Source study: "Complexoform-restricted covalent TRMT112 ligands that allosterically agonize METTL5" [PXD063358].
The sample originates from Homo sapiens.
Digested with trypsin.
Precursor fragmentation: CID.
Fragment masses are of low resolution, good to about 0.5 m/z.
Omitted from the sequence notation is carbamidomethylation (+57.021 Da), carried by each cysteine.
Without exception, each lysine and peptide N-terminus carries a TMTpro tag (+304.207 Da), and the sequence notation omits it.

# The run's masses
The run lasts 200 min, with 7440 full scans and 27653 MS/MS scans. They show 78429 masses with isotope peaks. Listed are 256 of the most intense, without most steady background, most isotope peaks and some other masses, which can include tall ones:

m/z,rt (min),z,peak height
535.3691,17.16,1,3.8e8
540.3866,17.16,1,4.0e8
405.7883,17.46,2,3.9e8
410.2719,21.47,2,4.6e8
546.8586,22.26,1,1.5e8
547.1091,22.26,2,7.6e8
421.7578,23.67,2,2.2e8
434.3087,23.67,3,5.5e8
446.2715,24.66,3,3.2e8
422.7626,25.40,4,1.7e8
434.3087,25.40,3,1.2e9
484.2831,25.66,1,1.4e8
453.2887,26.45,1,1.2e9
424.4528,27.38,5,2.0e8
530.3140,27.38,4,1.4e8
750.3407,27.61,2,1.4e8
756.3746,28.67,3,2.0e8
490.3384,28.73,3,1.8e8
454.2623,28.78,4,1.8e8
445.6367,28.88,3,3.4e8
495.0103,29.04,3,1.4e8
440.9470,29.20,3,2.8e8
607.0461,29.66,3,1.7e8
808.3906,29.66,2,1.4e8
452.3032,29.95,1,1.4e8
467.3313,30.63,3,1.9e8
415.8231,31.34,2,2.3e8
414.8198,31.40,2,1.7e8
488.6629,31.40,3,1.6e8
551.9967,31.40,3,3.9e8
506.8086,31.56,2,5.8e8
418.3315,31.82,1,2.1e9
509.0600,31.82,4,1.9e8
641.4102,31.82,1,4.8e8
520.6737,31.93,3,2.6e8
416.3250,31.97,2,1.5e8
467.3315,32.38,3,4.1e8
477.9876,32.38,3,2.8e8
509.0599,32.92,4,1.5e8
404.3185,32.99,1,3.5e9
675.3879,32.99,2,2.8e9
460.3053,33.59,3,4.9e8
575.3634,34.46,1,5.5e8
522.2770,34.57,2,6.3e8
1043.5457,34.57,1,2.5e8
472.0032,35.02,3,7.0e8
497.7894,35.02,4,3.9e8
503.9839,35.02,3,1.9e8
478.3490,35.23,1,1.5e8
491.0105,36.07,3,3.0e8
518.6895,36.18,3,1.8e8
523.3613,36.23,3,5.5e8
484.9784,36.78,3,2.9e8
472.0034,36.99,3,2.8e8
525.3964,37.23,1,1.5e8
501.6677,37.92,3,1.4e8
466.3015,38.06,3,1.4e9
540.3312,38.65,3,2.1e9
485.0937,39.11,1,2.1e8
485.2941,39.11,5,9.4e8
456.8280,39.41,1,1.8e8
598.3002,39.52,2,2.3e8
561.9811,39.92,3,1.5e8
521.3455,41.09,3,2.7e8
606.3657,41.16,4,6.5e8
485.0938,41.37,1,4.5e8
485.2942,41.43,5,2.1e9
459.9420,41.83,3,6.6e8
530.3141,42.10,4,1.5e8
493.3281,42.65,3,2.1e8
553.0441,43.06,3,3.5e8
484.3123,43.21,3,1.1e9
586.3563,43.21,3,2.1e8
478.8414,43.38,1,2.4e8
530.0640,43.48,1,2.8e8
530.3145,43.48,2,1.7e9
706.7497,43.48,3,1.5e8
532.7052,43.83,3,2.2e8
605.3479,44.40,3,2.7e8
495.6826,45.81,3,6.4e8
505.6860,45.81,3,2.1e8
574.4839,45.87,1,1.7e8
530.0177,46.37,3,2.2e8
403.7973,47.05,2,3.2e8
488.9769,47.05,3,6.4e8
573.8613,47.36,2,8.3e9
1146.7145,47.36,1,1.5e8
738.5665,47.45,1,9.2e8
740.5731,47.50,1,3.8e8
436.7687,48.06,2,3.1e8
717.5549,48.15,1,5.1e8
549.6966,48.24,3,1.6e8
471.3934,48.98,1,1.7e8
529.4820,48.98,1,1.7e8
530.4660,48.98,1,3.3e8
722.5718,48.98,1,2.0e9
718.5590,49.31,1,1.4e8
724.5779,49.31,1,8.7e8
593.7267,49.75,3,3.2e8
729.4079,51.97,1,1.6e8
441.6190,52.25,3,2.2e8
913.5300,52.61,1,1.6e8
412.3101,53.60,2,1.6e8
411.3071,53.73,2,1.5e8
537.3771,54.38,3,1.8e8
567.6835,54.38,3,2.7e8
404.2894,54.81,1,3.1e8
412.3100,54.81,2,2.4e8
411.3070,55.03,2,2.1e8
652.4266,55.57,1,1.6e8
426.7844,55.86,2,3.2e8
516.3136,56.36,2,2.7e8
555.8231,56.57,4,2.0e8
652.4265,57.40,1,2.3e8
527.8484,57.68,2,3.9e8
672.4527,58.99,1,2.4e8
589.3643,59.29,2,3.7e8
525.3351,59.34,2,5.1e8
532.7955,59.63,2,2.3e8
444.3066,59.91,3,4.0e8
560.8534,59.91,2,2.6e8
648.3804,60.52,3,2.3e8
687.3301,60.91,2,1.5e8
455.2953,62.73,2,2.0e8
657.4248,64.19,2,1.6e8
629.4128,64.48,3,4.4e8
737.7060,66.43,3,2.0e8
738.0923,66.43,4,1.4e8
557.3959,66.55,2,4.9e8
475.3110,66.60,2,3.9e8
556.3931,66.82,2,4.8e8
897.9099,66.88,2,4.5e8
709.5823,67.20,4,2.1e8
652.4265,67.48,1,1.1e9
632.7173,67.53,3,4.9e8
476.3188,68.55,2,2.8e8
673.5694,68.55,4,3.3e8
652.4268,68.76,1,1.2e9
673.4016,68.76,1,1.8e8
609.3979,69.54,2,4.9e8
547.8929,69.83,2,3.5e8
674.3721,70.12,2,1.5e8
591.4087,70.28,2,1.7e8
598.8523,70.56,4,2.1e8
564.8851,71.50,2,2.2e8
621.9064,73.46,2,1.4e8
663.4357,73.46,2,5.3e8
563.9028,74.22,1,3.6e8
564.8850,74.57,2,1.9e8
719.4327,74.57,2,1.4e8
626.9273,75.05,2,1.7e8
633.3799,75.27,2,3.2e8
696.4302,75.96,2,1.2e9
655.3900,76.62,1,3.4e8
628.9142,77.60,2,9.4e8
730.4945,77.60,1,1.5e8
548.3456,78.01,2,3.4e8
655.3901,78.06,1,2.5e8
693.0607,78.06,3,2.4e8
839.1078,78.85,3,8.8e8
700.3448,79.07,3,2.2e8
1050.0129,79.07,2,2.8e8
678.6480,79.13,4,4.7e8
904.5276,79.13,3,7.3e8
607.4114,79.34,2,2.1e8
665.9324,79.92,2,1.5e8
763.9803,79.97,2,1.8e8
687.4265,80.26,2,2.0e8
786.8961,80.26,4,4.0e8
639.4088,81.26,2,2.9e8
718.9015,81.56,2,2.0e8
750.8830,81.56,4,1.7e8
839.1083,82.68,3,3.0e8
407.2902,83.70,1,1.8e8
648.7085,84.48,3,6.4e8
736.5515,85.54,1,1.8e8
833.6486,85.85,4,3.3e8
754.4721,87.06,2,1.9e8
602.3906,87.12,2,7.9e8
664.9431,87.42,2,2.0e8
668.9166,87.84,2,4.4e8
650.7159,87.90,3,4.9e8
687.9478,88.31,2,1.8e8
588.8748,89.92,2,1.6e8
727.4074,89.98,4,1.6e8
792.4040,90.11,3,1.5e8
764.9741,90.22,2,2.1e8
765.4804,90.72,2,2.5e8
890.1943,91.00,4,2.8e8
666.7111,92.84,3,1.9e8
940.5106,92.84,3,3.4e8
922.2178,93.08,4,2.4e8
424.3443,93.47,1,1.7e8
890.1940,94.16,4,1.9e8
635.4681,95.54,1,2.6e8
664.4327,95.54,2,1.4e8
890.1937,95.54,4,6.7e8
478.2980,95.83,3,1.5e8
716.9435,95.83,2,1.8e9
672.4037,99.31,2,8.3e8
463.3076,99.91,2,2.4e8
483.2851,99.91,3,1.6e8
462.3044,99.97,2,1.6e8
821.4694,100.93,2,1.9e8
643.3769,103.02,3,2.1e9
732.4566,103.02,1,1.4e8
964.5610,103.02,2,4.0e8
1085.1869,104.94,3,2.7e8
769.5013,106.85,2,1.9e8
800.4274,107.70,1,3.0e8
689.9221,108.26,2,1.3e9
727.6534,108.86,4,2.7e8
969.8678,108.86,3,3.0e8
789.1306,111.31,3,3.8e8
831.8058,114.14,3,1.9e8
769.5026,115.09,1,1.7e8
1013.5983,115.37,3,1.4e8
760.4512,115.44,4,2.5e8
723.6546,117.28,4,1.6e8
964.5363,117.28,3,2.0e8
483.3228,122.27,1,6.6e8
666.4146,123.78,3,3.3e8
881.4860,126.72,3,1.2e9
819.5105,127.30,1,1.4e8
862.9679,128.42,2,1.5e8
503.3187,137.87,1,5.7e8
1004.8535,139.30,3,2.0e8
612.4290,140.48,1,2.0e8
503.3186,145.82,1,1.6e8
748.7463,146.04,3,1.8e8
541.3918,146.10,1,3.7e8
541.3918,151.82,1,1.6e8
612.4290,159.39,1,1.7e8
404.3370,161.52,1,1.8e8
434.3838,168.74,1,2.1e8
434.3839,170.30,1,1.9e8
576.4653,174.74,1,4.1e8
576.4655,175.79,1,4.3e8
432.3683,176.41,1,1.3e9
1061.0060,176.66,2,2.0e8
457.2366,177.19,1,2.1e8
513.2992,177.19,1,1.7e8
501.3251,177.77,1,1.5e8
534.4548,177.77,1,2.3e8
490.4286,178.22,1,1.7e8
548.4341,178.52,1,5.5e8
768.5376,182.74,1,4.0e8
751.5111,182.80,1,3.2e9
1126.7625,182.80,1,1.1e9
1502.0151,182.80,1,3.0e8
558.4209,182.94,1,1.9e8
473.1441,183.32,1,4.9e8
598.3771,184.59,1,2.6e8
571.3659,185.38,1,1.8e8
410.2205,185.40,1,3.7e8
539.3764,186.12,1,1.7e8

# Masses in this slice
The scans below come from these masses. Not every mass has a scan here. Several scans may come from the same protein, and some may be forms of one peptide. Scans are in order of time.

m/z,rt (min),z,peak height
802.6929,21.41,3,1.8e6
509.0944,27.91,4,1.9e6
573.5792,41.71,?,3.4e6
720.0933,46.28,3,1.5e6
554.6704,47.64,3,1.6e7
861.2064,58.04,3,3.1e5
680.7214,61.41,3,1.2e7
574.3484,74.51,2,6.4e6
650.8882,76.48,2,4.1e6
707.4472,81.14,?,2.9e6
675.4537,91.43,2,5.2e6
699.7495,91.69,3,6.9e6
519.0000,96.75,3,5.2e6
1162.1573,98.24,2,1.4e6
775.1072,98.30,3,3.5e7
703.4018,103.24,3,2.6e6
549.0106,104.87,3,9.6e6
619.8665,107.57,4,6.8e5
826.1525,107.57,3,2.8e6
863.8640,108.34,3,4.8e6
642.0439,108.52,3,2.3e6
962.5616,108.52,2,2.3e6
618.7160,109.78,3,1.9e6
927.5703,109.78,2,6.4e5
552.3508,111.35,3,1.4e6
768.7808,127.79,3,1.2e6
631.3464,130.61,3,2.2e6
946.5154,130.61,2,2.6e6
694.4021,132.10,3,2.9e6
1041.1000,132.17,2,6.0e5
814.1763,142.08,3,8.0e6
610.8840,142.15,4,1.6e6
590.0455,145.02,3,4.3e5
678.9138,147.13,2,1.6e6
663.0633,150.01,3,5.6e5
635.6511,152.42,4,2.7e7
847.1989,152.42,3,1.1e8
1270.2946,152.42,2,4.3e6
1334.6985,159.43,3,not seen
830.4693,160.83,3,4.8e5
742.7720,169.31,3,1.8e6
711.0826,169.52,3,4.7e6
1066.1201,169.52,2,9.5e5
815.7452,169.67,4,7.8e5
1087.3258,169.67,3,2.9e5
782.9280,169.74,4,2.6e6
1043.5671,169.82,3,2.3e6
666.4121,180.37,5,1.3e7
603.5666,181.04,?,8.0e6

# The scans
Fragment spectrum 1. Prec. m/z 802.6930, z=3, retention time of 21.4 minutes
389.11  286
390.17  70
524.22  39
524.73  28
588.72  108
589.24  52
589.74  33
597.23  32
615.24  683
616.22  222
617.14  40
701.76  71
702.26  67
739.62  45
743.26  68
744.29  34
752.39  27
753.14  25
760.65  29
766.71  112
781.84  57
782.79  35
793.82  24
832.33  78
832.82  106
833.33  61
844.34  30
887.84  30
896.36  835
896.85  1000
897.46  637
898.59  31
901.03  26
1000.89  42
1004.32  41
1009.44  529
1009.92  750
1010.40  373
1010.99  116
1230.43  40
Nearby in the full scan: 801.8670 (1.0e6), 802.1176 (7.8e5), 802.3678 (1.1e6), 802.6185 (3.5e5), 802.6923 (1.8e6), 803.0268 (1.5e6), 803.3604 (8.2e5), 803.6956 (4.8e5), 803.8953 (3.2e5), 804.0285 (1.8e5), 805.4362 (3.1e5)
Marked peaks: y4 at 389.11, y6 +PE at 615.24, y7 +Q at 743.26, y8 +T at 844.34, y9 +C at 1004.32, y11 +PE at 1230.43, b7^2 at 524.22, b8^2 +E at 588.72, b10^2 +PE at 701.76, b11^2 +C at 781.84, b12^2 +T at 832.82, b13^2 +Q at 896.85, b15^2 +PE at 1009.92, y6-H2O at 597.23, y4 M+1 at 390.17, y6 M+1 at 616.22, y7 M+1 at 744.29
Putative peptide: SAEPSDREPECTQPEPTGD (confidence 90%)

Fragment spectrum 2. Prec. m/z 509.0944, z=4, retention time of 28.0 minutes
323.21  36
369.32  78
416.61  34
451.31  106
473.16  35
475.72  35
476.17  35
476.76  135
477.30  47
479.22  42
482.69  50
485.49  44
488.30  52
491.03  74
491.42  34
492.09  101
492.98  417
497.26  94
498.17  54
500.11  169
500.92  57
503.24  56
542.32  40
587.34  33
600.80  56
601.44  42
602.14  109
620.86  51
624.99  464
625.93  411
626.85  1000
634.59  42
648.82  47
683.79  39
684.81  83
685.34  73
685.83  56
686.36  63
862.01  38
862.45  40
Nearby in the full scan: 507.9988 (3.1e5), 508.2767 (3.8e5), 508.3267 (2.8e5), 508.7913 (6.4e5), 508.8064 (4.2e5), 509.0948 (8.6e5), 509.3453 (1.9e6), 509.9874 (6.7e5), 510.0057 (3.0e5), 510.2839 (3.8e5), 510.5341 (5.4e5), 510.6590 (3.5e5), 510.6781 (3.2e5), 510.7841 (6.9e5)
Marked peaks: y1 +K at 451.31, b3^2 +KIT at 476.76
Putative peptide: KITAKQK (confidence 45%)

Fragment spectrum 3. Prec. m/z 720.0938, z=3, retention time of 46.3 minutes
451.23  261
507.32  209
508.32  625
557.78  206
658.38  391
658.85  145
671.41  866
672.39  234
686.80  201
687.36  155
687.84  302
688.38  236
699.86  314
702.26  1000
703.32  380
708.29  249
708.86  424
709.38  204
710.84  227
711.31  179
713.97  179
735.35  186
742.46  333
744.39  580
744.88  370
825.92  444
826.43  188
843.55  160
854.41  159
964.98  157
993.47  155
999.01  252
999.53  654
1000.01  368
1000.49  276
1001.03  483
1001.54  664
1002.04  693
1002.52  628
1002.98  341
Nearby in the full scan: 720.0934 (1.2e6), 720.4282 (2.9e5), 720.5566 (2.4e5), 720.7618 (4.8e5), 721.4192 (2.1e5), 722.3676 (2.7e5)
Marked peaks: y1 +K at 451.23, y2 +G at 508.32, y3 +Y at 671.41, y4 +A at 742.46, y5 +T at 843.55, y10^2 at 711.31, b3^2 +KYL at 507.32, b4^2 +T at 557.78, b6^2 +SN at 658.38, b7^2 +T at 708.86, b8^2 +A at 744.39, b9^2 +Y at 825.92, b10^2 +G at 854.41, y3 M+1 at 672.39
Putative peptide: KYLTSNTAYGK (confidence 99%)

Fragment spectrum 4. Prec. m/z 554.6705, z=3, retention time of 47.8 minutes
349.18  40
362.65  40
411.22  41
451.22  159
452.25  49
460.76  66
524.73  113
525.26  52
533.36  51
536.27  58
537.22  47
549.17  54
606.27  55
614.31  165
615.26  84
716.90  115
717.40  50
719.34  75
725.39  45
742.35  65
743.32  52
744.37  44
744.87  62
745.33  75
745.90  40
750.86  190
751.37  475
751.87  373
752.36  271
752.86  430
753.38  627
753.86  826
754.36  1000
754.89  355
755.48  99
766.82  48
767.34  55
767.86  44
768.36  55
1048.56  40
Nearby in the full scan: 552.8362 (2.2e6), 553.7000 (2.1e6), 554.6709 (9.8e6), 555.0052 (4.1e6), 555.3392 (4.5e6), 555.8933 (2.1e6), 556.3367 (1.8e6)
Marked peaks: y1 +K at 451.22, y2 +Y at 614.31, y3 +Q at 742.35, b5^2 at 460.76, b6 +Q at 1048.56, b6^2 at 524.73, b7^2 +Y at 606.27, y3-NH3 at 725.39, b3-NH3 at 719.34, y1 M+1 at 452.25, y2 M+1 at 615.26
Putative peptide: RFQIAQYK (confidence 90%)

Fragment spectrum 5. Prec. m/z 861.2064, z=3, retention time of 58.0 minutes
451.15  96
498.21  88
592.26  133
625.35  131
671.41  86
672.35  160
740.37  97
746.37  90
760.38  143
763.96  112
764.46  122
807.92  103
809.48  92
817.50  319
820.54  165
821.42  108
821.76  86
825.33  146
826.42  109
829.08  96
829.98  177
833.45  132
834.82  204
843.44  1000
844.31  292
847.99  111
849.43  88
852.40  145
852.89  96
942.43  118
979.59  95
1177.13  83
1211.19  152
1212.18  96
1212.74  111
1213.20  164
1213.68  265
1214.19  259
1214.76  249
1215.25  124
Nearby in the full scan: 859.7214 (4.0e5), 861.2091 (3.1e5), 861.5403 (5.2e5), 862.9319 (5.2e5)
Marked peaks: y1 +K at 451.15, y3 +SS at 625.35, y4 +D at 740.37, y6 +TT at 942.43, b5^2 at 763.96, b6^2 +I at 820.54, b9^2 +TTD at 979.59
Putative peptide: KKPLFITTDSSK (confidence 90%)

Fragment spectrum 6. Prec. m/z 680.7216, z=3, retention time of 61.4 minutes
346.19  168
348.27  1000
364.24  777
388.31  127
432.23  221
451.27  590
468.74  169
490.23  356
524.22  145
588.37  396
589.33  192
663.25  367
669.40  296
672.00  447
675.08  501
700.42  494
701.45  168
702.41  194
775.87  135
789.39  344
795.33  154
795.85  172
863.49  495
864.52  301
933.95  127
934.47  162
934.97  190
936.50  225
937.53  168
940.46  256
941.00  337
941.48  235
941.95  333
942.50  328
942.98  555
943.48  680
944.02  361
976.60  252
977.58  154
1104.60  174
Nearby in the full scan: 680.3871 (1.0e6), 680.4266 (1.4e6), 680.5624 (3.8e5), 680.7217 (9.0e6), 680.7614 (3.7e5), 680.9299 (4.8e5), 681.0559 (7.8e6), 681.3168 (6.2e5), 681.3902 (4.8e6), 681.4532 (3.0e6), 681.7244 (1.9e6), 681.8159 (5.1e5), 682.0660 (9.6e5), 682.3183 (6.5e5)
Marked peaks: y1 +K at 451.27, y2 +H at 588.37, y3 +N at 702.41, y4 +S at 789.39, y5 +F at 936.50, y5^2 at 468.74, y10^2 at 775.87, b2 +GQ at 490.23, b4 +PI at 700.42, b5 +Y at 863.49, b5^2 at 432.23, b6 +I at 976.60, b7 +Q at 1104.60, b11^2 at 795.85, p-H2O^3 at 675.08, b4 M+1 at 701.45, b5 M+1 at 864.52, y5 M+1 at 937.53, b6 M+1 at 977.58
Putative peptide: GQPIYIQFSNHK (confidence 99%)

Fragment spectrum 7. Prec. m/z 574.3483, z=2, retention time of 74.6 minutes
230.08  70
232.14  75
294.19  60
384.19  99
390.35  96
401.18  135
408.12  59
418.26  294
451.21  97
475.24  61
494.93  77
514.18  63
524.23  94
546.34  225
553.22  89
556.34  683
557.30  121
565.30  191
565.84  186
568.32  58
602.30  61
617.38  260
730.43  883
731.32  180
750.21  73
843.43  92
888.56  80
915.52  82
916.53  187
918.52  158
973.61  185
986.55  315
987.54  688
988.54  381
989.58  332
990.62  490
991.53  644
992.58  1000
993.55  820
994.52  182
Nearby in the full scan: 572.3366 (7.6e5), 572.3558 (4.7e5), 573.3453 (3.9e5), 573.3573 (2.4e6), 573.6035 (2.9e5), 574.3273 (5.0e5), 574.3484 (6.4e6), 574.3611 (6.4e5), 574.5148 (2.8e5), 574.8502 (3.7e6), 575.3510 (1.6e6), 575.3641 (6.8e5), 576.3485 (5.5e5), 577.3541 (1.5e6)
Marked peaks: y2 +GR at 232.14, y5 +ALW at 602.30, y7 +GA at 730.43, b2 +LG at 475.24, b3 +A at 546.34, b4 +A at 617.38, b6 +LW at 916.53, b7 +G at 973.61, y3-NH3 at 401.18, y4-NH3 at 514.18, a1 at 390.35, a6 at 888.56, b1 or y3 at 418.26, p-H2O^2 at 565.30, y7 M+1 at 731.32
Putative peptide: LGAALWGR (confidence 99%)

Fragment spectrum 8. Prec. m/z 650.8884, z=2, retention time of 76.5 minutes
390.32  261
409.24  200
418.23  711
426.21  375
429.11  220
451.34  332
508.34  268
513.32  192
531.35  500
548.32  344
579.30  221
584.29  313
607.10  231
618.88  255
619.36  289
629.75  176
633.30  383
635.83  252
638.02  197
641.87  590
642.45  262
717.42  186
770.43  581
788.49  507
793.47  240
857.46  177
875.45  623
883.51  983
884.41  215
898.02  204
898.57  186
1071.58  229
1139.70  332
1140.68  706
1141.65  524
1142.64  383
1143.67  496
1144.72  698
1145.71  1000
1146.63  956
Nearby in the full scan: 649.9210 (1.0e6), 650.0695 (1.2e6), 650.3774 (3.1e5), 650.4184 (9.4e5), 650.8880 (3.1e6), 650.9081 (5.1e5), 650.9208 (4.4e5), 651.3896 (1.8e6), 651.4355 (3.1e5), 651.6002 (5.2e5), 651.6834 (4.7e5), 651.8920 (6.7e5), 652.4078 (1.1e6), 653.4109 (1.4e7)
Marked peaks: y4 at 426.21, y6 +AS at 584.29, y7 +W at 770.43, y8 +L at 883.51, b1 +L at 418.23, b2 +L at 531.35, b3 +W at 717.42, b4 +A at 788.49, b5 +S at 875.45, y4-NH3 at 409.24, b5-H2O at 857.46, a1 at 390.32, b2-H2O or y5 at 513.32, p-H2O^2 at 641.87, y8 M+1 at 884.41
Putative peptide: LLWASPPGR (confidence 99%)

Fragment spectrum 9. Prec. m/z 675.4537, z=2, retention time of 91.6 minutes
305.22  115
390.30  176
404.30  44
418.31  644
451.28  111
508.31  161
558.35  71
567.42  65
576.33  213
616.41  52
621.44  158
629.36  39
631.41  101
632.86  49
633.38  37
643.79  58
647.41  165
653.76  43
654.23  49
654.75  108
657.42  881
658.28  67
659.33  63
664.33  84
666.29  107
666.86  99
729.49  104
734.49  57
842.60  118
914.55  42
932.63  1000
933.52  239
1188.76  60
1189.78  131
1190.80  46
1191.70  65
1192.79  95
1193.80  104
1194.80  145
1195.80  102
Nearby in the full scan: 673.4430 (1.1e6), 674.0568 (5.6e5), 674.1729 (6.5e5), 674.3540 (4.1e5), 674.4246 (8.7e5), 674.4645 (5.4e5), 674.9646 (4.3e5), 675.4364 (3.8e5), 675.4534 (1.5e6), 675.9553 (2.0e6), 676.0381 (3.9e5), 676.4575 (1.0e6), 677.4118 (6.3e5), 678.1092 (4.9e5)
Marked peaks: y1 +K at 451.28, y2 +G at 508.31, y3 +L at 621.44, y6 +PIT at 932.63, b1 +I at 418.31, b4 +PIT at 729.49, b5 +L at 842.60, y6-H2O at 914.55, a1 at 390.30, p-H2O^2 at 666.29, y6 M+1 at 933.52
Putative peptide: IPITLGK (confidence 85%); or IPTILGK (confidence 5%)
The peaks leave doubt about the order of one residue pair.

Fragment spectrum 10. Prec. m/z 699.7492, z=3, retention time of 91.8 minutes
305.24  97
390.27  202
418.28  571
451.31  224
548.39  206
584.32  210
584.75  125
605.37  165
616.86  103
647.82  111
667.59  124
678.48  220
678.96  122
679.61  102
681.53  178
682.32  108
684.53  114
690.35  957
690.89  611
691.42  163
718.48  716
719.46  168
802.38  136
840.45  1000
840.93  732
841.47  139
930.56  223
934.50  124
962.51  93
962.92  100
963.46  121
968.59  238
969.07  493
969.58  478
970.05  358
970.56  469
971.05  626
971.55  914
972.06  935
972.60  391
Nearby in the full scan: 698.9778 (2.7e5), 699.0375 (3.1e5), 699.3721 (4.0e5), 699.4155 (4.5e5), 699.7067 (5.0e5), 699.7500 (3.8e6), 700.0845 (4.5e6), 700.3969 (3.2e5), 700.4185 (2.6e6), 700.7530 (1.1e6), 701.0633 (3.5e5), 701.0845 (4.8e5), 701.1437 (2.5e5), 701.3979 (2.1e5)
Marked peaks: y1 +K at 451.31, y2 +P at 548.39, y3 +G at 605.37, y4 +L at 718.48, y6 +PD at 930.56, y12^2 at 840.45, b1 +L at 418.28, b9^2 at 690.35, b9-H2O^2 at 681.53, a1 at 390.27, b7^2 or b3-H2O at 584.32, y4 M+1 at 719.46
Putative peptide: LPSYFVRPDLGPK (confidence 99%)

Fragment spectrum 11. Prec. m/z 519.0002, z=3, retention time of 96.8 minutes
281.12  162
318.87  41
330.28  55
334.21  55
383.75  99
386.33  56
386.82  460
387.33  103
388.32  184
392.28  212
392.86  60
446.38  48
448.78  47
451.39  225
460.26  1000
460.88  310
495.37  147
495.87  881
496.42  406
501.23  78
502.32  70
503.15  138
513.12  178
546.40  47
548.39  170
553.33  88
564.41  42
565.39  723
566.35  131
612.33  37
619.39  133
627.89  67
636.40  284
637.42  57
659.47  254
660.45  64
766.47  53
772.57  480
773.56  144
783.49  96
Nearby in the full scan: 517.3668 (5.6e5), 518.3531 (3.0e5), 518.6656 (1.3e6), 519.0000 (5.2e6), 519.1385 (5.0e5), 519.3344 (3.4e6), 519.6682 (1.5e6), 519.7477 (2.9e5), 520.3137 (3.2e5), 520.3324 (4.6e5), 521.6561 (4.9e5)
Marked peaks: nothing assigned
Putative peptide: no reliable match

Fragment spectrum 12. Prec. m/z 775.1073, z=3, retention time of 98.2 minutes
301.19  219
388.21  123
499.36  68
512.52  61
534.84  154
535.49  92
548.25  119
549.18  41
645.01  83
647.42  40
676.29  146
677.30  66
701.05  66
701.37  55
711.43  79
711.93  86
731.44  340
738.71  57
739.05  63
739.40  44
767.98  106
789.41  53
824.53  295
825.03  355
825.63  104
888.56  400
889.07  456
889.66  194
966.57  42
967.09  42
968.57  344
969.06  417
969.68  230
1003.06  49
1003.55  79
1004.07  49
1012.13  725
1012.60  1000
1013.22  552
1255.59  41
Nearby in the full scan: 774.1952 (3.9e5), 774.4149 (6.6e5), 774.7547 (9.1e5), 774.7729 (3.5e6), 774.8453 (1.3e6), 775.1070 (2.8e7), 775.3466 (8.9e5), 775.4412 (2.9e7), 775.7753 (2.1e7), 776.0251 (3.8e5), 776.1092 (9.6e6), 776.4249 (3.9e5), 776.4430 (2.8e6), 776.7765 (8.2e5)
Marked peaks: y3 +PAN at 301.19, y4 +S at 388.21, y5 +C at 548.25, y6 +Q at 676.29, y7 +L at 789.41, y11 at 1255.59, b3^2 +KLF at 499.36, b4^2 +A at 534.84, b6^2 +PQ at 647.42, b7^2 +Q at 711.93, b8^2 +I at 767.98, b9^2 +L at 825.03, b10^2 +Q at 888.56, b11^2 +C at 969.06, b12^2 +S at 1012.13, b12-H2O^2 at 1003.06, y5 M+1 at 549.18, y6 M+1 at 677.30
Putative peptide: KLFAPQQILQCSPAN (confidence 99%)

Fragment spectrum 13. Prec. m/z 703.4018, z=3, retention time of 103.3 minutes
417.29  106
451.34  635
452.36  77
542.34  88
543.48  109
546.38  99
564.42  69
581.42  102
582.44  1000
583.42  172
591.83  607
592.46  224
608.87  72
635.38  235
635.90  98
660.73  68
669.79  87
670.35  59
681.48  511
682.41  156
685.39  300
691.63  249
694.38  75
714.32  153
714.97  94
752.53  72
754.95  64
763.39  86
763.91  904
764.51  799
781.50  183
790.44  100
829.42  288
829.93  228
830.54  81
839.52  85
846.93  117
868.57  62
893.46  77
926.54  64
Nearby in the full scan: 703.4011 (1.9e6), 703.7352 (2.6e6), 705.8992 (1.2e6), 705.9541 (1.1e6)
Marked peaks: y1 +K at 451.34, y2 +M at 582.44, y3 +V at 681.48, y4 +A at 752.53, y5 +S at 839.52, y6 +S at 926.54, b2 +LY at 581.42, b4 +SI at 781.50, b5 +S at 868.57, b7^2 +SQ at 542.34, b8^2 +V at 591.83, b9^2 +S at 635.38, b11^2 +SA at 714.32, b12^2 +V at 763.91, b13^2 +M at 829.42, b12-H2O^2 at 754.95, y1 M+1 at 452.36, y2 M+1 at 583.42, y3 M+1 at 682.41
Putative peptide: LYSISSQVSSAVMK (confidence 99%)

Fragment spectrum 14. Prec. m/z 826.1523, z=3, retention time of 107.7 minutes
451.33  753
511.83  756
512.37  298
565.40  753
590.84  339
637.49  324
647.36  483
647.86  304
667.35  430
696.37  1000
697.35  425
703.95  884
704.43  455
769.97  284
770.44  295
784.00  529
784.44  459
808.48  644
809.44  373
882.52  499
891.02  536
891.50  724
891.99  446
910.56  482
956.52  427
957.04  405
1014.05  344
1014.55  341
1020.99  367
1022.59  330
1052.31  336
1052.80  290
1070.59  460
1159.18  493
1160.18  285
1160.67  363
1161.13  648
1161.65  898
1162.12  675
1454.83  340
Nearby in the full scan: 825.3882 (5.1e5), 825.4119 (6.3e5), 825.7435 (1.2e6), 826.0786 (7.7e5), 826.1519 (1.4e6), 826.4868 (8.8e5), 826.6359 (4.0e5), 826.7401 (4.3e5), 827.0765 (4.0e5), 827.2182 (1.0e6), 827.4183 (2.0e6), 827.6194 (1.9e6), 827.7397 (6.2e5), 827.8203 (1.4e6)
Marked peaks: y1 +K at 451.33, y2 +N at 565.40, y3 +M at 696.37, y5 +TL at 910.56, y6 +C at 1070.59, y10 at 1454.83, b4 at 1022.59, b4^2 at 511.83, b6^2 +GT at 590.84, b7^2 +I at 647.36, b8^2 +L at 703.95, b9^2 +C at 784.00, b11^2 +TL at 891.50, b12^2 +M at 956.52, b13^2 +N at 1014.05, y3 M+1 at 697.35
Putative peptide: GLKDGTILCTLMNK (confidence 99%)

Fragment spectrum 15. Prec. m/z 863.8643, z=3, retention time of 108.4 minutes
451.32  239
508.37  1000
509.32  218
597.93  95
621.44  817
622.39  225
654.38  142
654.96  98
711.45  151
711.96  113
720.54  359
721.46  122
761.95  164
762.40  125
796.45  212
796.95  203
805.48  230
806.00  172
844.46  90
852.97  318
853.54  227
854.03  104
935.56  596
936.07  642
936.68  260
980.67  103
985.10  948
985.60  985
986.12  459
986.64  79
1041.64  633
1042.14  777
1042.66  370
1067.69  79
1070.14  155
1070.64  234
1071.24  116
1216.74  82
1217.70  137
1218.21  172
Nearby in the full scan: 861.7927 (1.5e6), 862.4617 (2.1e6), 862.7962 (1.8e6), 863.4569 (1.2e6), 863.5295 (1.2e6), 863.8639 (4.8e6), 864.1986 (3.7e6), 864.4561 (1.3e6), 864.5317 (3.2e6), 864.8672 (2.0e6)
Marked peaks: y1 +K at 451.32, y2 +G at 508.37, y3 +L at 621.44, y4 +V at 720.54, y6 +LF at 980.67, y7 +S at 1067.69, b6^2 at 597.93, b7^2 +I at 654.38, b8^2 +N at 711.45, b9^2 +T at 761.95, b10^2 +S at 805.48, b12^2 +LF at 935.56, b13^2 +V at 985.10, b14^2 +L at 1041.64, b15^2 +G at 1070.14, b10-H2O^2 at 796.45, y2 M+1 at 509.32, y3 M+1 at 622.39, y4 M+1 at 721.46
Putative peptide: LKESGAINTSLFVLGK (confidence 99%)

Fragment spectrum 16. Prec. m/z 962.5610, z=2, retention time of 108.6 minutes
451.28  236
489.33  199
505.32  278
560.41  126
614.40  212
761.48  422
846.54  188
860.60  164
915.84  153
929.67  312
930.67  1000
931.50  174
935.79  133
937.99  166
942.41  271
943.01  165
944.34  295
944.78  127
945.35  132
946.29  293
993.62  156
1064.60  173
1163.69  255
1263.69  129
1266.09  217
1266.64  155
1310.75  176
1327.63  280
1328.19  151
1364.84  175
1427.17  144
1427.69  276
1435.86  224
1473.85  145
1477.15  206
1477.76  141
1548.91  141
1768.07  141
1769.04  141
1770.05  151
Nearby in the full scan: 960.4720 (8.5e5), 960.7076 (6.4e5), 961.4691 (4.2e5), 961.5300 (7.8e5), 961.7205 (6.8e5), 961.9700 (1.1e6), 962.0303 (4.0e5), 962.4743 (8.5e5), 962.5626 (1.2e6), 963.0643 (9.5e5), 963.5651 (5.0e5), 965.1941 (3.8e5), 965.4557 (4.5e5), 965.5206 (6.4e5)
Marked peaks: y1 +K at 451.28, y2 +Y at 614.40, y3 +F at 761.48, y4 +V at 860.60, y8 at 1263.69, y9 +T at 1364.84, y10 +A at 1435.86, y11 +L at 1548.91, b2 +AL at 489.33, b3 +A at 560.41, b6 +TGQ at 846.54, b7 +F at 993.62, b8 +A at 1064.60, b9 +V at 1163.69, b10 +F at 1310.75, b11 +Y at 1473.85
Putative peptide: ALATGQFAVFYK (confidence 99%)

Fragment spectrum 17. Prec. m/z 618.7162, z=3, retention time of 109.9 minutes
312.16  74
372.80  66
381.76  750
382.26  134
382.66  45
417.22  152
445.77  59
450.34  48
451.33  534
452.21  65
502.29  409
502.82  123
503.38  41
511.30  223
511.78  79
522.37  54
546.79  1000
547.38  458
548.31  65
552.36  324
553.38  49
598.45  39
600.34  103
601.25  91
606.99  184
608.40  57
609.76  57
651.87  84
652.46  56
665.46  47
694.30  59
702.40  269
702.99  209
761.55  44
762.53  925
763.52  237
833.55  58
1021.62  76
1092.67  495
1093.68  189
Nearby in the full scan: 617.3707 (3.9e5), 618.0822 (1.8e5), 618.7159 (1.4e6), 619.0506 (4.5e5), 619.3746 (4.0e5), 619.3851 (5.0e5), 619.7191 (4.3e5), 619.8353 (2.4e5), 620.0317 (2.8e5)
Marked peaks: y1 +K at 451.33, y2 +T at 552.36, y3 +I at 665.46, y4 +P at 762.53, y4^2 at 381.76, y5 +A at 833.55, y5^2 at 417.22, b7 at 1021.62, b7^2 at 511.30, b8 +A at 1092.67, b8^2 at 546.79, b10^2 +PI at 651.87, b11^2 +T at 702.40, b6-H2O^2 at 445.77, b7-H2O^2 at 502.29, y1 M+1 at 452.21, y2 M+1 at 553.38, y4 M+1 at 763.52, b8 M+1 at 1093.68
Putative peptide: LAANFSLAPITK (confidence 90%)

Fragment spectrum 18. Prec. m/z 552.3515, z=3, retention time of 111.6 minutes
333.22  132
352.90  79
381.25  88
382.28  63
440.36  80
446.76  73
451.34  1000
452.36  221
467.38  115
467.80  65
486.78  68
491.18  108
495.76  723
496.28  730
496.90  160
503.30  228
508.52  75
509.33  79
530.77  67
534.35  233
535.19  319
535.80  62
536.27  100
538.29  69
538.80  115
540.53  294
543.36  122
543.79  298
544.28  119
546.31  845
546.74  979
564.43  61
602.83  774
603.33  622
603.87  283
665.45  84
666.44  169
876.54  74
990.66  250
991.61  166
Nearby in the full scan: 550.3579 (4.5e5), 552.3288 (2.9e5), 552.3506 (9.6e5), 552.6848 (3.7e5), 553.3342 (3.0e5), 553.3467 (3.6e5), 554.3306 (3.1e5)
Marked peaks: y1 +K at 451.34, y3 +LT at 665.45, y3^2 at 333.22, y6^2 +LGG at 446.76, b3 +TIF at 666.44, b5 +PL at 876.54, b6^2 +G at 467.38, b7 +G at 990.66, b7^2 at 496.28, b9^2 +LT at 602.83, y2-H2O at 534.35, y5-H2O^2 at 381.25, b8-H2O^2 at 543.36, p-H2O^3 at 546.74, y1 M+1 at 452.36, b7 M+1 at 991.61
Putative peptide: TIFPLGGLTK (confidence 98%)

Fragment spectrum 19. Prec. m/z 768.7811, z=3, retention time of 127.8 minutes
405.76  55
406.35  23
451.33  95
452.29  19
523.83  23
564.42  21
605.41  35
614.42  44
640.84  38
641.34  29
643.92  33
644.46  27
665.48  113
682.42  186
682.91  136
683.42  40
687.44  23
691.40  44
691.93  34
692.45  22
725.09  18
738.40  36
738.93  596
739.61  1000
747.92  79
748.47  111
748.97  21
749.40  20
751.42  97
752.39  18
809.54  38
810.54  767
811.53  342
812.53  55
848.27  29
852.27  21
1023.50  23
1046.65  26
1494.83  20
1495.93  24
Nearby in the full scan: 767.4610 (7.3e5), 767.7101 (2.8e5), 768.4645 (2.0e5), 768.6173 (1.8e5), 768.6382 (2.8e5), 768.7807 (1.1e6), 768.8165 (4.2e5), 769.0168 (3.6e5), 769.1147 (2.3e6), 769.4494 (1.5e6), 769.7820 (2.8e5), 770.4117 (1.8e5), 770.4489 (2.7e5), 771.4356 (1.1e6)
Marked peaks: y1 +K at 451.33, y2 +Y at 614.42, y4 +PV at 810.54, y4^2 at 405.76, b7 at 1046.65, b7^2 at 523.83, b8^2 +Y at 605.41, b9^2 +A at 640.84, b10^2 +T at 691.40, b11 +I at 1494.83, b11^2 at 747.92, b10-H2O^2 at 682.42, b11-H2O^2 at 738.93, y1 M+1 at 452.29, y4 M+1 at 811.53
Putative peptide: LGLNCAIYATIPVYK (confidence 90%)

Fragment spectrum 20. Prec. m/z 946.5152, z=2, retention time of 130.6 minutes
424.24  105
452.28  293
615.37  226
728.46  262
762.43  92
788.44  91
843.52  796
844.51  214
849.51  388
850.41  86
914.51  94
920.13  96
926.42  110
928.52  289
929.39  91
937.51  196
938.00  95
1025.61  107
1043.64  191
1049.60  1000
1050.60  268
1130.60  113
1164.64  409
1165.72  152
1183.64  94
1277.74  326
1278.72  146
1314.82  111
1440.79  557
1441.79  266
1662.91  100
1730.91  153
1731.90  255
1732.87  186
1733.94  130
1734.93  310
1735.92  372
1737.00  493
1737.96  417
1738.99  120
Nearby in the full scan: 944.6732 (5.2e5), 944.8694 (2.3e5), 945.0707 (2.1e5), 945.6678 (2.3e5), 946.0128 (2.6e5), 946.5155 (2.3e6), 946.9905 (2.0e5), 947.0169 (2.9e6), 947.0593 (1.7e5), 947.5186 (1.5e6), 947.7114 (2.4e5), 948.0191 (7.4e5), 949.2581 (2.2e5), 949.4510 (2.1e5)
Marked peaks: y7 at 762.43, y8 +S at 849.51, y10 +TV at 1049.60, y11 +D at 1164.64, y12 +L at 1277.74, y13 +Y at 1440.79, b1 +F at 452.28, b2 +Y at 615.37, b3 +L at 728.46, b4 +D at 843.52, b6 +TV at 1043.64, b7 +S at 1130.60, b9 +AL at 1314.82, b5-H2O at 926.42, b6-H2O at 1025.61, b8-H2O at 1183.64, a1 at 424.24, p-H2O^2 at 937.51, b4 M+1 at 844.51, y8 M+1 at 850.41, y10 M+1 at 1050.60, y11 M+1 at 1165.72, y12 M+1 at 1278.72, y13 M+1 at 1441.79
Putative peptide: FYLDTVSALNFAAR (confidence 99%)

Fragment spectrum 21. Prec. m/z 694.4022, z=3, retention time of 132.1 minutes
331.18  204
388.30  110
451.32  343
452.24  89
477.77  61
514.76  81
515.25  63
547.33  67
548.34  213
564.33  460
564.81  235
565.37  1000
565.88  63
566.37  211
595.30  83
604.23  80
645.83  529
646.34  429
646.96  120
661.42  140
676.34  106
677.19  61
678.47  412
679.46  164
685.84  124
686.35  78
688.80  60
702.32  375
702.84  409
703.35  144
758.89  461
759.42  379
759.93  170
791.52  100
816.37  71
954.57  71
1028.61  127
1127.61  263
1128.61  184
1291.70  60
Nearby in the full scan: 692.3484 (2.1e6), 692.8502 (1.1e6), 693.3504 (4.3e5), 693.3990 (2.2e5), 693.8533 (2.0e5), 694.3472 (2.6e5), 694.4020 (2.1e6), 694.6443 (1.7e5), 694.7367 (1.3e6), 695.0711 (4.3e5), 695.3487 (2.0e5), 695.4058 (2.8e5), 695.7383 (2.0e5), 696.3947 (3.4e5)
Marked peaks: y1 +K at 451.32, y2 +N at 565.37, y3 +L at 678.47, y4 +L at 791.52, y5 +Y at 954.57, y5^2 at 477.77, b6 at 1028.61, b6^2 at 514.76, b7 +V at 1127.61, b7^2 at 564.33, b8^2 +Y at 645.83, b9^2 +L at 702.84, b10^2 +L at 758.89, b11^2 +N at 816.37, y2-NH3 at 548.34, y3-NH3 at 661.42, b3-NH3 at 676.34, p-H2O^3 at 688.80, y1 M+1 at 452.24, b3-NH3 M+1 at 677.19, y3 M+1 at 679.46, b7 M+1 at 1128.61
Putative peptide: LQFDYGVYLLNK (confidence 99%)

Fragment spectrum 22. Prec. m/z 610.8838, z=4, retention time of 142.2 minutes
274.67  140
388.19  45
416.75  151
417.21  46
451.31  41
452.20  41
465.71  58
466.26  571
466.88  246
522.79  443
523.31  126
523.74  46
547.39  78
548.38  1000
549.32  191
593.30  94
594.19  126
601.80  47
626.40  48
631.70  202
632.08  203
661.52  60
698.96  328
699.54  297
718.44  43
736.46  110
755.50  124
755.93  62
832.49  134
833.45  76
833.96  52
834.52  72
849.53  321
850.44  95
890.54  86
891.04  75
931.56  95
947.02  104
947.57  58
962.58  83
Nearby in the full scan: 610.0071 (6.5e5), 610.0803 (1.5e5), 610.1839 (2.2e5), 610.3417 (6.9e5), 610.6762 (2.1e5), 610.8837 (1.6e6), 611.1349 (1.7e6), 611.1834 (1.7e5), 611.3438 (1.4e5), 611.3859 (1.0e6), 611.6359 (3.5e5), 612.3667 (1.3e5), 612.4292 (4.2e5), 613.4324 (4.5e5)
Marked peaks: y1 +K at 451.31, y2 +P at 548.38, y2^2 at 274.67, y3 +L at 661.52, y10^2 at 698.96, y11^2 +L at 755.50, b4 at 718.44, b6 +GG at 832.49, b6^2 at 416.75, b7 +V at 931.56, b7^2 at 466.26, b8^2 +L at 522.79, b15^2 at 890.54, b16^2 +L at 947.02, y2 M+1 at 549.32
Putative peptide: TIAQGGVLPNIQAVLLPK (confidence 99%)

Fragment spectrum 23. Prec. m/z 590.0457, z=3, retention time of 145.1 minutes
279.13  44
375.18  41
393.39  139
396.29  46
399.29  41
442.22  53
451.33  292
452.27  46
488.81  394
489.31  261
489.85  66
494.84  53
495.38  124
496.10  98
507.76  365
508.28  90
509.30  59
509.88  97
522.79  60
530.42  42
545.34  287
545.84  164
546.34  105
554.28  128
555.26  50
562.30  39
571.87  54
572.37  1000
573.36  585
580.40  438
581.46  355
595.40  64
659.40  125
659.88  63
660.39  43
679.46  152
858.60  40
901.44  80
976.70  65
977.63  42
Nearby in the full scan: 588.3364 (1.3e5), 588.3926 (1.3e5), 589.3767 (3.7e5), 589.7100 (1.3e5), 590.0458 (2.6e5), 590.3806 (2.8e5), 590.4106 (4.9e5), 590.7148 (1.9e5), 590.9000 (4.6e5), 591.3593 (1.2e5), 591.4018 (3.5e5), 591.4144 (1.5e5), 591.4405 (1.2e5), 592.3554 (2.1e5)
Marked peaks: y1 +K at 451.33, y2 +E at 580.40, y3 +V at 679.46, b6 at 976.70, b6^2 at 488.81, b7^2 +L at 545.34, y2-H2O at 562.30, b9^2 or y9^2 at 659.40
Putative peptide: FLLLQGLVEK (confidence 99%)

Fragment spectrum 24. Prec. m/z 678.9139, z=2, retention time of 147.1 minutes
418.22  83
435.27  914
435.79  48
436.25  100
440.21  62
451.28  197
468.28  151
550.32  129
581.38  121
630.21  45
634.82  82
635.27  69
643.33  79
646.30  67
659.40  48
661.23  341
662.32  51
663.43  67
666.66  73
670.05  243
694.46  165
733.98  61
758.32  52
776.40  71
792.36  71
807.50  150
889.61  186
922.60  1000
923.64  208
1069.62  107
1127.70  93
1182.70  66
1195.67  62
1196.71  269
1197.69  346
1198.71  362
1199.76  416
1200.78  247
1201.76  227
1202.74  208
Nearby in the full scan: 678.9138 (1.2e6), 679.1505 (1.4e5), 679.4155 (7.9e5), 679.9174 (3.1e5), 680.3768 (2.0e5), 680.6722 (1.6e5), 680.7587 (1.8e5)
Marked peaks: y3 +FLR at 435.27, y4 +D at 550.32, y5 +L at 663.43, y6 +I at 776.40, y7 +L at 889.61, b1 +Y at 468.28, b2 +L at 581.38, b3 +I at 694.46, b4 +L at 807.50, b5 +D at 922.60, b6 +F at 1069.62, b7 +L at 1182.70, y3-NH3 at 418.22, y5-NH3 at 646.30, a1 at 440.21, p-H2O^2 at 670.05, b5 M+1 at 923.64
Putative peptide: YLILDFLR (confidence 99%)

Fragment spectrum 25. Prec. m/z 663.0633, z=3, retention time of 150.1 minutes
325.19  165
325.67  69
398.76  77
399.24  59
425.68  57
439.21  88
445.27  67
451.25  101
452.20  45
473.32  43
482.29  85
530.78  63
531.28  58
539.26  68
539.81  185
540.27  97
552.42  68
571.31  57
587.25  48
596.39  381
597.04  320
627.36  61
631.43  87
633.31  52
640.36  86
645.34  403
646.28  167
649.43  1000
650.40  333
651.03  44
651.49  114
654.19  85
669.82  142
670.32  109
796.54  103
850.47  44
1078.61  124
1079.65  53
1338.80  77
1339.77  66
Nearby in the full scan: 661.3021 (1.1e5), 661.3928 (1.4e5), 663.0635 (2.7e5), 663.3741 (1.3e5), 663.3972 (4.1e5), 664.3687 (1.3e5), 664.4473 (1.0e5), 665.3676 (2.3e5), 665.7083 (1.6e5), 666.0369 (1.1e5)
Marked peaks: y1 +K at 451.25, y2 +T at 552.42, y3 +P at 649.43, y3^2 at 325.19, y4 +F at 796.54, y4^2 at 398.76, b2 +FS at 539.26, b3 +T at 640.36, b5 +PI at 850.47, b6^2 +L at 482.29, b7 +D at 1078.61, b7^2 at 539.81, b8^2 +L at 596.39, b9 +F at 1338.80, b9^2 at 669.82, y3-H2O at 631.43, b6-H2O^2 at 473.32, b7-H2O^2 at 530.78, b8-H2O^2 at 587.25, y3 M+1 at 650.40, b7 M+1 at 1079.65, b9 M+1 at 1339.77
Putative peptide: FSTPILDLFPTK (confidence 99%)

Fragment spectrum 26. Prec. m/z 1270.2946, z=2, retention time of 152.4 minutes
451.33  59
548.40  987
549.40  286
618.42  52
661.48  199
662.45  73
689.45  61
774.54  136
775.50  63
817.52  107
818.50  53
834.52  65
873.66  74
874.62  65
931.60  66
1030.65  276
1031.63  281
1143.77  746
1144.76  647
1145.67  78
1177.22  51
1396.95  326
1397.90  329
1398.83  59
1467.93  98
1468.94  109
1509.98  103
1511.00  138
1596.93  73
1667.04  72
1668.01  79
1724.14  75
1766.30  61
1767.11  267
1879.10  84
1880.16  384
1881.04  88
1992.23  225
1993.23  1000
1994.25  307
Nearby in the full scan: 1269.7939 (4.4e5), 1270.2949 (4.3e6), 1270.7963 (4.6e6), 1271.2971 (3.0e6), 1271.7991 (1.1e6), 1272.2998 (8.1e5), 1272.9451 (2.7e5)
Relative to scan 22, the neutral mass is about 99.07 Da heavier. Recurring here: scan 22's y1, y2 and y3. Shifted by that mass: that scan's b4 to 817.52 (b5 here), b6 to 931.60 (b7 here), b7 to 1030.65 (b8 here).
Marked peaks: y1 +K at 451.33, y2 +P at 548.40, y3 +L at 661.48, y4 +L at 774.54, y5 +V at 873.66, y10 at 1396.95, y11 +L at 1509.98, b3 +VTI at 618.42, b4 +A at 689.45, b5 +Q at 817.52, b7 +GG at 931.60, b8 +V at 1030.65, b9 +L at 1143.77, b12 +PNI at 1467.93, b14 +QA at 1667.04, b16 +VL at 1879.10, b17 +L at 1992.23, y2 M+1 at 549.40, y3 M+1 at 662.45, y4 M+1 at 775.50, b5 M+1 at 818.50, b9 M+1 at 1144.76, y10 M+1 at 1397.90, b12 M+1 at 1468.94, b14 M+1 at 1668.01
Putative peptide: VTIAQGGVLPNIQAVLLPK (confidence 99%)

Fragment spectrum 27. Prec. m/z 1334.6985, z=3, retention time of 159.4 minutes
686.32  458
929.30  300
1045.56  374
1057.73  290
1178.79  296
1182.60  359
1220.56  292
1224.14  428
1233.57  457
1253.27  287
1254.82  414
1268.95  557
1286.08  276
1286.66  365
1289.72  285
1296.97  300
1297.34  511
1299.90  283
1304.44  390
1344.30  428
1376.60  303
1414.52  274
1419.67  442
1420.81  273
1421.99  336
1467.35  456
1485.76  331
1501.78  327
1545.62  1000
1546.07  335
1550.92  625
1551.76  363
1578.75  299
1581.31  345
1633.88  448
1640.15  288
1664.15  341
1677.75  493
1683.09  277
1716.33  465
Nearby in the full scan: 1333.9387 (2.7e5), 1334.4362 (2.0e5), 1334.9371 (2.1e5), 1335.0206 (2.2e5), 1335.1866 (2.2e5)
Marked peaks: y10 at 1045.56, y12 +GM at 1233.57, y14 +DA at 1419.67, b8 at 1057.73, b12 at 1485.76, b34^2 at 1716.33, b31-H2O^2 at 1578.75, y14 M+1 at 1420.81
Putative peptide: AQAALQAVNSVQSGNLALAASAAAVDAGMAM(+15.99)AGQSPVLR selected as M+1 (confidence 45%); or AQAALQAVNSVQSGN(+0.98)LALAASAAAVDAGMAM(+15.99)AGQSPVLR (confidence 5%)
A deamidated peptide is hard to tell from a heavier isotope of the unmodified one.

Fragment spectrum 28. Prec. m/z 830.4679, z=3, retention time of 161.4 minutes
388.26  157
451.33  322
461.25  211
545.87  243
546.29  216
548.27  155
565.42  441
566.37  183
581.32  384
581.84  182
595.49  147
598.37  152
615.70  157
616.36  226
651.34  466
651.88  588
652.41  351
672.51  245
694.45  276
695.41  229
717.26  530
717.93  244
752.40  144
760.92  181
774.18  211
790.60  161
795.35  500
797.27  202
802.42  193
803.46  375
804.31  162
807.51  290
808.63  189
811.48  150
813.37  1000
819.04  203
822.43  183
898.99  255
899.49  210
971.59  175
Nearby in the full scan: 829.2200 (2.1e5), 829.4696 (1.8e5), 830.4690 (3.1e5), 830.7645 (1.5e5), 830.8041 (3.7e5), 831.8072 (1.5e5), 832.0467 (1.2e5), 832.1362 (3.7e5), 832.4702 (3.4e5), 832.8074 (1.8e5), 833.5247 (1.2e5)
Marked peaks: y1 +K at 451.33, y2 +N at 565.42, y3 +E at 694.45, y4 +L at 807.51, b8^2 at 581.32, b11^2 +SAL at 717.26, b12^2 +S at 760.92, b14^2 +YL at 898.99, y2-NH3 at 548.27, b10-H2O^2 at 651.34, y2 M+1 at 566.37, y4 M+1 at 808.63
Putative peptide: M(+15.99)VVAQQLASALSYLENK (confidence 75%)

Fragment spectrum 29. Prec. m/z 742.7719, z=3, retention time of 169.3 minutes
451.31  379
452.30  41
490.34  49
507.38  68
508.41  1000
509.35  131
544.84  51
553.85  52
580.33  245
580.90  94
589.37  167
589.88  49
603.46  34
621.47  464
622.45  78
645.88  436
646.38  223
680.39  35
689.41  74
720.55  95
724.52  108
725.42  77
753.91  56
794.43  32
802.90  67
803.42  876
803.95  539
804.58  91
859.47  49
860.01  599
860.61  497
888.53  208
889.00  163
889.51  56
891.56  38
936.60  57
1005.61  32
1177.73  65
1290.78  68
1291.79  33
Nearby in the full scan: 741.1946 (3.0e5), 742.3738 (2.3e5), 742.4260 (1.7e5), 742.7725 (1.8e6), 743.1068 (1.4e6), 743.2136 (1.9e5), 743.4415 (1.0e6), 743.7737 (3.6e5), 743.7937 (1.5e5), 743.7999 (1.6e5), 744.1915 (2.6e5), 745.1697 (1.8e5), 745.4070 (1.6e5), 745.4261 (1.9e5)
Marked peaks: y1 +K at 451.31, y2 +G at 508.41, y3 +I at 621.47, y4 +V at 720.55, y6 +SE at 936.60, y14^2 at 860.61, b2 +AM at 507.38, b6 at 891.56, b7 +N at 1005.61, b8^2 +T at 553.85, b9 +A at 1177.73, b9^2 at 589.37, b10 +I at 1290.78, b10^2 at 645.88, b11^2 +S at 689.41, b12^2 +E at 753.91, b13^2 +V at 803.42, b14^2 +I at 860.01, b15^2 +G at 888.53, y3-H2O at 603.46, b8-H2O^2 at 544.84, b9-H2O^2 at 580.33, b11-H2O^2 at 680.39, b13-H2O^2 at 794.43, y1 M+1 at 452.30, y2 M+1 at 509.35, y3 M+1 at 622.45, b10 M+1 at 1291.79
Putative peptide: AMGTLLNTAISEVIGK (confidence 99%)

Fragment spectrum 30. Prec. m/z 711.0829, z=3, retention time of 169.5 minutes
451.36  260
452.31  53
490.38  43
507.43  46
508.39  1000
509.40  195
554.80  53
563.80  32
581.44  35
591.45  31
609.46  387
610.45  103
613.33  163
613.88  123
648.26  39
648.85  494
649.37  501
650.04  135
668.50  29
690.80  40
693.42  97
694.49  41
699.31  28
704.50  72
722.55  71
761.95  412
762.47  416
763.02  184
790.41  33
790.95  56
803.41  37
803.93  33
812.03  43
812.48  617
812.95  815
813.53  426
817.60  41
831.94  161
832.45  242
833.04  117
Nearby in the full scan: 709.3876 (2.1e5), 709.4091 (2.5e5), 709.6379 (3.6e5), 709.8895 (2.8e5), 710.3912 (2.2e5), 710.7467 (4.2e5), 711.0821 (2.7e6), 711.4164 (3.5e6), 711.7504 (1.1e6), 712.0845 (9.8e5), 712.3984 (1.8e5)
Marked peaks: y1 +K at 451.36, y2 +G at 508.39, y3 +T at 609.46, y4 +L at 722.55, b2 +YI at 581.44, b3 +S at 668.50, b8^2 at 613.33, b9^2 +A at 648.85, b11^2 +LL at 761.95, b12^2 +T at 812.95, y2-H2O at 490.38, y3-H2O at 591.45, y4-H2O at 704.50, y5-H2O at 817.60, y1 M+1 at 452.31, y2 M+1 at 509.40, y3 M+1 at 610.45
Putative peptide: YISPETMVALLTGK (confidence 99%)

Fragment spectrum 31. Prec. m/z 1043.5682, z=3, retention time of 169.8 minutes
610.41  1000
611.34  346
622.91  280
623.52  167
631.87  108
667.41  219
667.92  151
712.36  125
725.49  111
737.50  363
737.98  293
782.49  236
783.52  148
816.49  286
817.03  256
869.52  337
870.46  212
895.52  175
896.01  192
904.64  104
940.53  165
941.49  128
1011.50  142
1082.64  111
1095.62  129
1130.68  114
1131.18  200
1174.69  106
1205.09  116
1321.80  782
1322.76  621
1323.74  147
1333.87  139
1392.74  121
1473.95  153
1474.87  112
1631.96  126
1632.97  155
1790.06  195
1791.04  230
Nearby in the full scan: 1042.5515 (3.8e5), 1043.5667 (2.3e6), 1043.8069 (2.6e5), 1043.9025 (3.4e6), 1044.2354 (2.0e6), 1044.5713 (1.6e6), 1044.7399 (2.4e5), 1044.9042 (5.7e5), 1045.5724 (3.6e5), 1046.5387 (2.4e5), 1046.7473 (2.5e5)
Marked peaks: y6 at 610.41, y7 +D at 725.49, y8 +G at 782.49, y9 +S at 869.52, y10 +A at 940.53, y11 +A at 1011.50, y12 +A at 1082.64, y15 +PAA at 1321.80, y16 +A at 1392.74, b5 at 904.64, b10 at 1333.87, b22^2 at 1130.68, b12-H2O at 1473.95, b14-H2O at 1631.96, b16-H2O at 1790.06, b16-H2O^2 at 895.52, y6 M+1 at 611.34, y8 M+1 at 783.52, y9 M+1 at 870.46, y15 M+1 at 1322.76, b12-H2O M+1 at 1474.87, b16-H2O M+1 at 1791.04
Putative peptide: LLLLFADTAASASASAPAAAAASGDPGPALR (confidence 90%)

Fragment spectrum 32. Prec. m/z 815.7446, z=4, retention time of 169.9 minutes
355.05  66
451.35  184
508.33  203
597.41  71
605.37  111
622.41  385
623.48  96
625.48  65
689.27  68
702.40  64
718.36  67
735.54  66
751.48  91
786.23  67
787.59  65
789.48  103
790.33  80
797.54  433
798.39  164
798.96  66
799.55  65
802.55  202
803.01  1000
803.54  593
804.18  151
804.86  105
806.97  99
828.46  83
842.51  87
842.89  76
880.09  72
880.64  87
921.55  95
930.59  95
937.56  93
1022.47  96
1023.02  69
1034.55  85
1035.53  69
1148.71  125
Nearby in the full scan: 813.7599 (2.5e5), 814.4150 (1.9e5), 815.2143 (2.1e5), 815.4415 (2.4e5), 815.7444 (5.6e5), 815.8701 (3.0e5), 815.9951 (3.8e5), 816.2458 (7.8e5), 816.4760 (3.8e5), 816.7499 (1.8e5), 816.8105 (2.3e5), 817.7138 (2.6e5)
Marked peaks: y1 +K at 451.35, y2 +G at 508.33, y3 +N at 622.41, y4 +L at 735.54, y13^2 at 828.46, b4 at 689.27, b6 +QI at 930.59, b9^2 +IEK at 803.01, y3-NH3 at 605.37, y4-NH3 at 718.36, a5 at 789.48, y3 M+1 at 623.48
Putative peptide: GDVIQIIEKPPVGTWLGLLNGK (confidence 90%)

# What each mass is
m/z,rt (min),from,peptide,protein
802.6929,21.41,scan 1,SAEPSDREPECTQPEPTGD,TBC1D1
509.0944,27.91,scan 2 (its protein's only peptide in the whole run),KITAKQK (only a guess),"ERCC6, if the peptide is right (rests on one peptide)"
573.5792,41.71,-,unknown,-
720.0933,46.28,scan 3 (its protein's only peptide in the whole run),KYLTSNTAYGK,PANK1 (rests on one peptide)
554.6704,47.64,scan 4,RFQIAQYK,TK1
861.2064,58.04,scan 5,KKPLFITTDSSK,KDM3B
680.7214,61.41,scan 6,GQPIYIQFSNHK,PTBP1
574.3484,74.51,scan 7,LGAALWGR,PTPRCAP
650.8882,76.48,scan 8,LLWASPPGR,PTPRCAP
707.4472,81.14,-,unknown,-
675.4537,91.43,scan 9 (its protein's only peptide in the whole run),IPITLGK,LIPC (rests on one peptide)
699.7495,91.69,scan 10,LPSYFVRPDLGPK,KDM3B
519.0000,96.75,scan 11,unknown,-
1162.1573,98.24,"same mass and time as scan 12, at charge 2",KLFAPQQILQCSPAN,TK1
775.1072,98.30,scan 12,KLFAPQQILQCSPAN,TK1
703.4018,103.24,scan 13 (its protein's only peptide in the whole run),LYSISSQVSSAVMK,IL16 (rests on one peptide)
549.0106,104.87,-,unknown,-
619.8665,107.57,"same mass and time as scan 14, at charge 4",GLKDGTILCTLMNK,CNN2
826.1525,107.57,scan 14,GLKDGTILCTLMNK,CNN2
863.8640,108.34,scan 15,LKESGAINTSLFVLGK,KIF22
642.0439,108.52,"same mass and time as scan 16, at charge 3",ALATGQFAVFYK,TRMU
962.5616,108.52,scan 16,ALATGQFAVFYK,TRMU
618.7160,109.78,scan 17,LAANFSLAPITK,MARF1
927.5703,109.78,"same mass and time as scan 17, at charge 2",LAANFSLAPITK,MARF1
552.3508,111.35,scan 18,TIFPLGGLTK,TRMU
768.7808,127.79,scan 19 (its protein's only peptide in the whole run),LGLNCAIYATIPVYK,CPSF2 (rests on one peptide)
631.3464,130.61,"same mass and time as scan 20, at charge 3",FYLDTVSALNFAAR,KIF22
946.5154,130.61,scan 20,FYLDTVSALNFAAR,KIF22
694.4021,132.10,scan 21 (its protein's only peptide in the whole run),LQFDYGVYLLNK,UVRAG (rests on one peptide)
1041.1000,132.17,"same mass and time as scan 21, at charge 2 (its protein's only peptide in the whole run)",LQFDYGVYLLNK,UVRAG (rests on one peptide)
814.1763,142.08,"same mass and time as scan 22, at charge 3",TIAQGGVLPNIQAVLLPK,H2AC1 (or a close relative)
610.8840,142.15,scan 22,TIAQGGVLPNIQAVLLPK,H2AC1 (or a close relative)
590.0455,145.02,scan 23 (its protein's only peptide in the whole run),FLLLQGLVEK,UTP15 (rests on one peptide)
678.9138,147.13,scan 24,YLILDFLR,RPS6KA3 (or a close relative)
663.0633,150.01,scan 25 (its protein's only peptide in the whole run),FSTPILDLFPTK,RLF (rests on one peptide)
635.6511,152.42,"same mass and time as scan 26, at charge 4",VTIAQGGVLPNIQAVLLPK,H2AC1 (or a close relative)
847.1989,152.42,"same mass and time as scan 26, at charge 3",VTIAQGGVLPNIQAVLLPK,H2AC1 (or a close relative)
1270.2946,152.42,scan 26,VTIAQGGVLPNIQAVLLPK,H2AC1 (or a close relative)
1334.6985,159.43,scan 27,AQAALQAVNSVQSGNLALAASAAAVDAGMAM(+15.99)AGQSPVLR selected as M+1 (only a guess),"PTBP1, if the peptide is right"
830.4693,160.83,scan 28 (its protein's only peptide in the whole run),M(+15.99)VVAQQLASALSYLENK (uncertain),"TYK2, if the peptide is right (rests on one peptide)"
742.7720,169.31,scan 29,AMGTLLNTAISEVIGK,ZW10
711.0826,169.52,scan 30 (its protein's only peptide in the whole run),YISPETMVALLTGK,CDC25B (rests on one peptide)
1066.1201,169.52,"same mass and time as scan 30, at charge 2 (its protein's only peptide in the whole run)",YISPETMVALLTGK,CDC25B (rests on one peptide)
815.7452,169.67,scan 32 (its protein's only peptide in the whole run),GDVIQIIEKPPVGTWLGLLNGK,SASH3 (rests on one peptide)
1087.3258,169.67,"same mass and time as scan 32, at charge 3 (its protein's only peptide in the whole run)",GDVIQIIEKPPVGTWLGLLNGK,SASH3 (rests on one peptide)
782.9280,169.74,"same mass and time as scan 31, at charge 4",LLLLFADTAASASASAPAAAAASGDPGPALR,KDM3B
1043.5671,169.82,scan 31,LLLLFADTAASASASAPAAAAASGDPGPALR,KDM3B
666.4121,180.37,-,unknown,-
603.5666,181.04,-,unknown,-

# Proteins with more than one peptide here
- Scans 4 and 12: 2 peptides of Thymidine kinase, cytosolic (TK1, P04183). These scans cover residues 42-49 and 220-234 of its 234 residues.
- Scans 5, 10 and 31: 3 peptides of Lysine-specific demethylase 3B (KDM3B, Q7LBC6). These scans cover residues 13-43, 689-700 and 1527-1539 of its 1761 residues.
- Scans 7 and 8: 2 peptides of Protein tyrosine phosphatase receptor type C-associated protein (PTPRCAP, Q14761). These scans cover residues 70-77 and 81-89 of its 206 residues.
- Scans 15 and 20: 2 peptides of Kinesin-like protein KIF22 (KIF22, Q14807). These scans cover residues 291-306 and 351-364 of its 665 residues.
- Scans 16 and 18: 2 peptides of Mitochondrial tRNA-specific 2-thiouridylase 1 (TRMU, O75648). These scans cover residues 188-197 and 362-373 of its 421 residues.
- Scans 22 and 26: 2 peptides of Histone H2A type 1-A (H2AC1, Q96QV6). These scans cover residues 101-119 of its 131 residues. Each could also come from a close relative.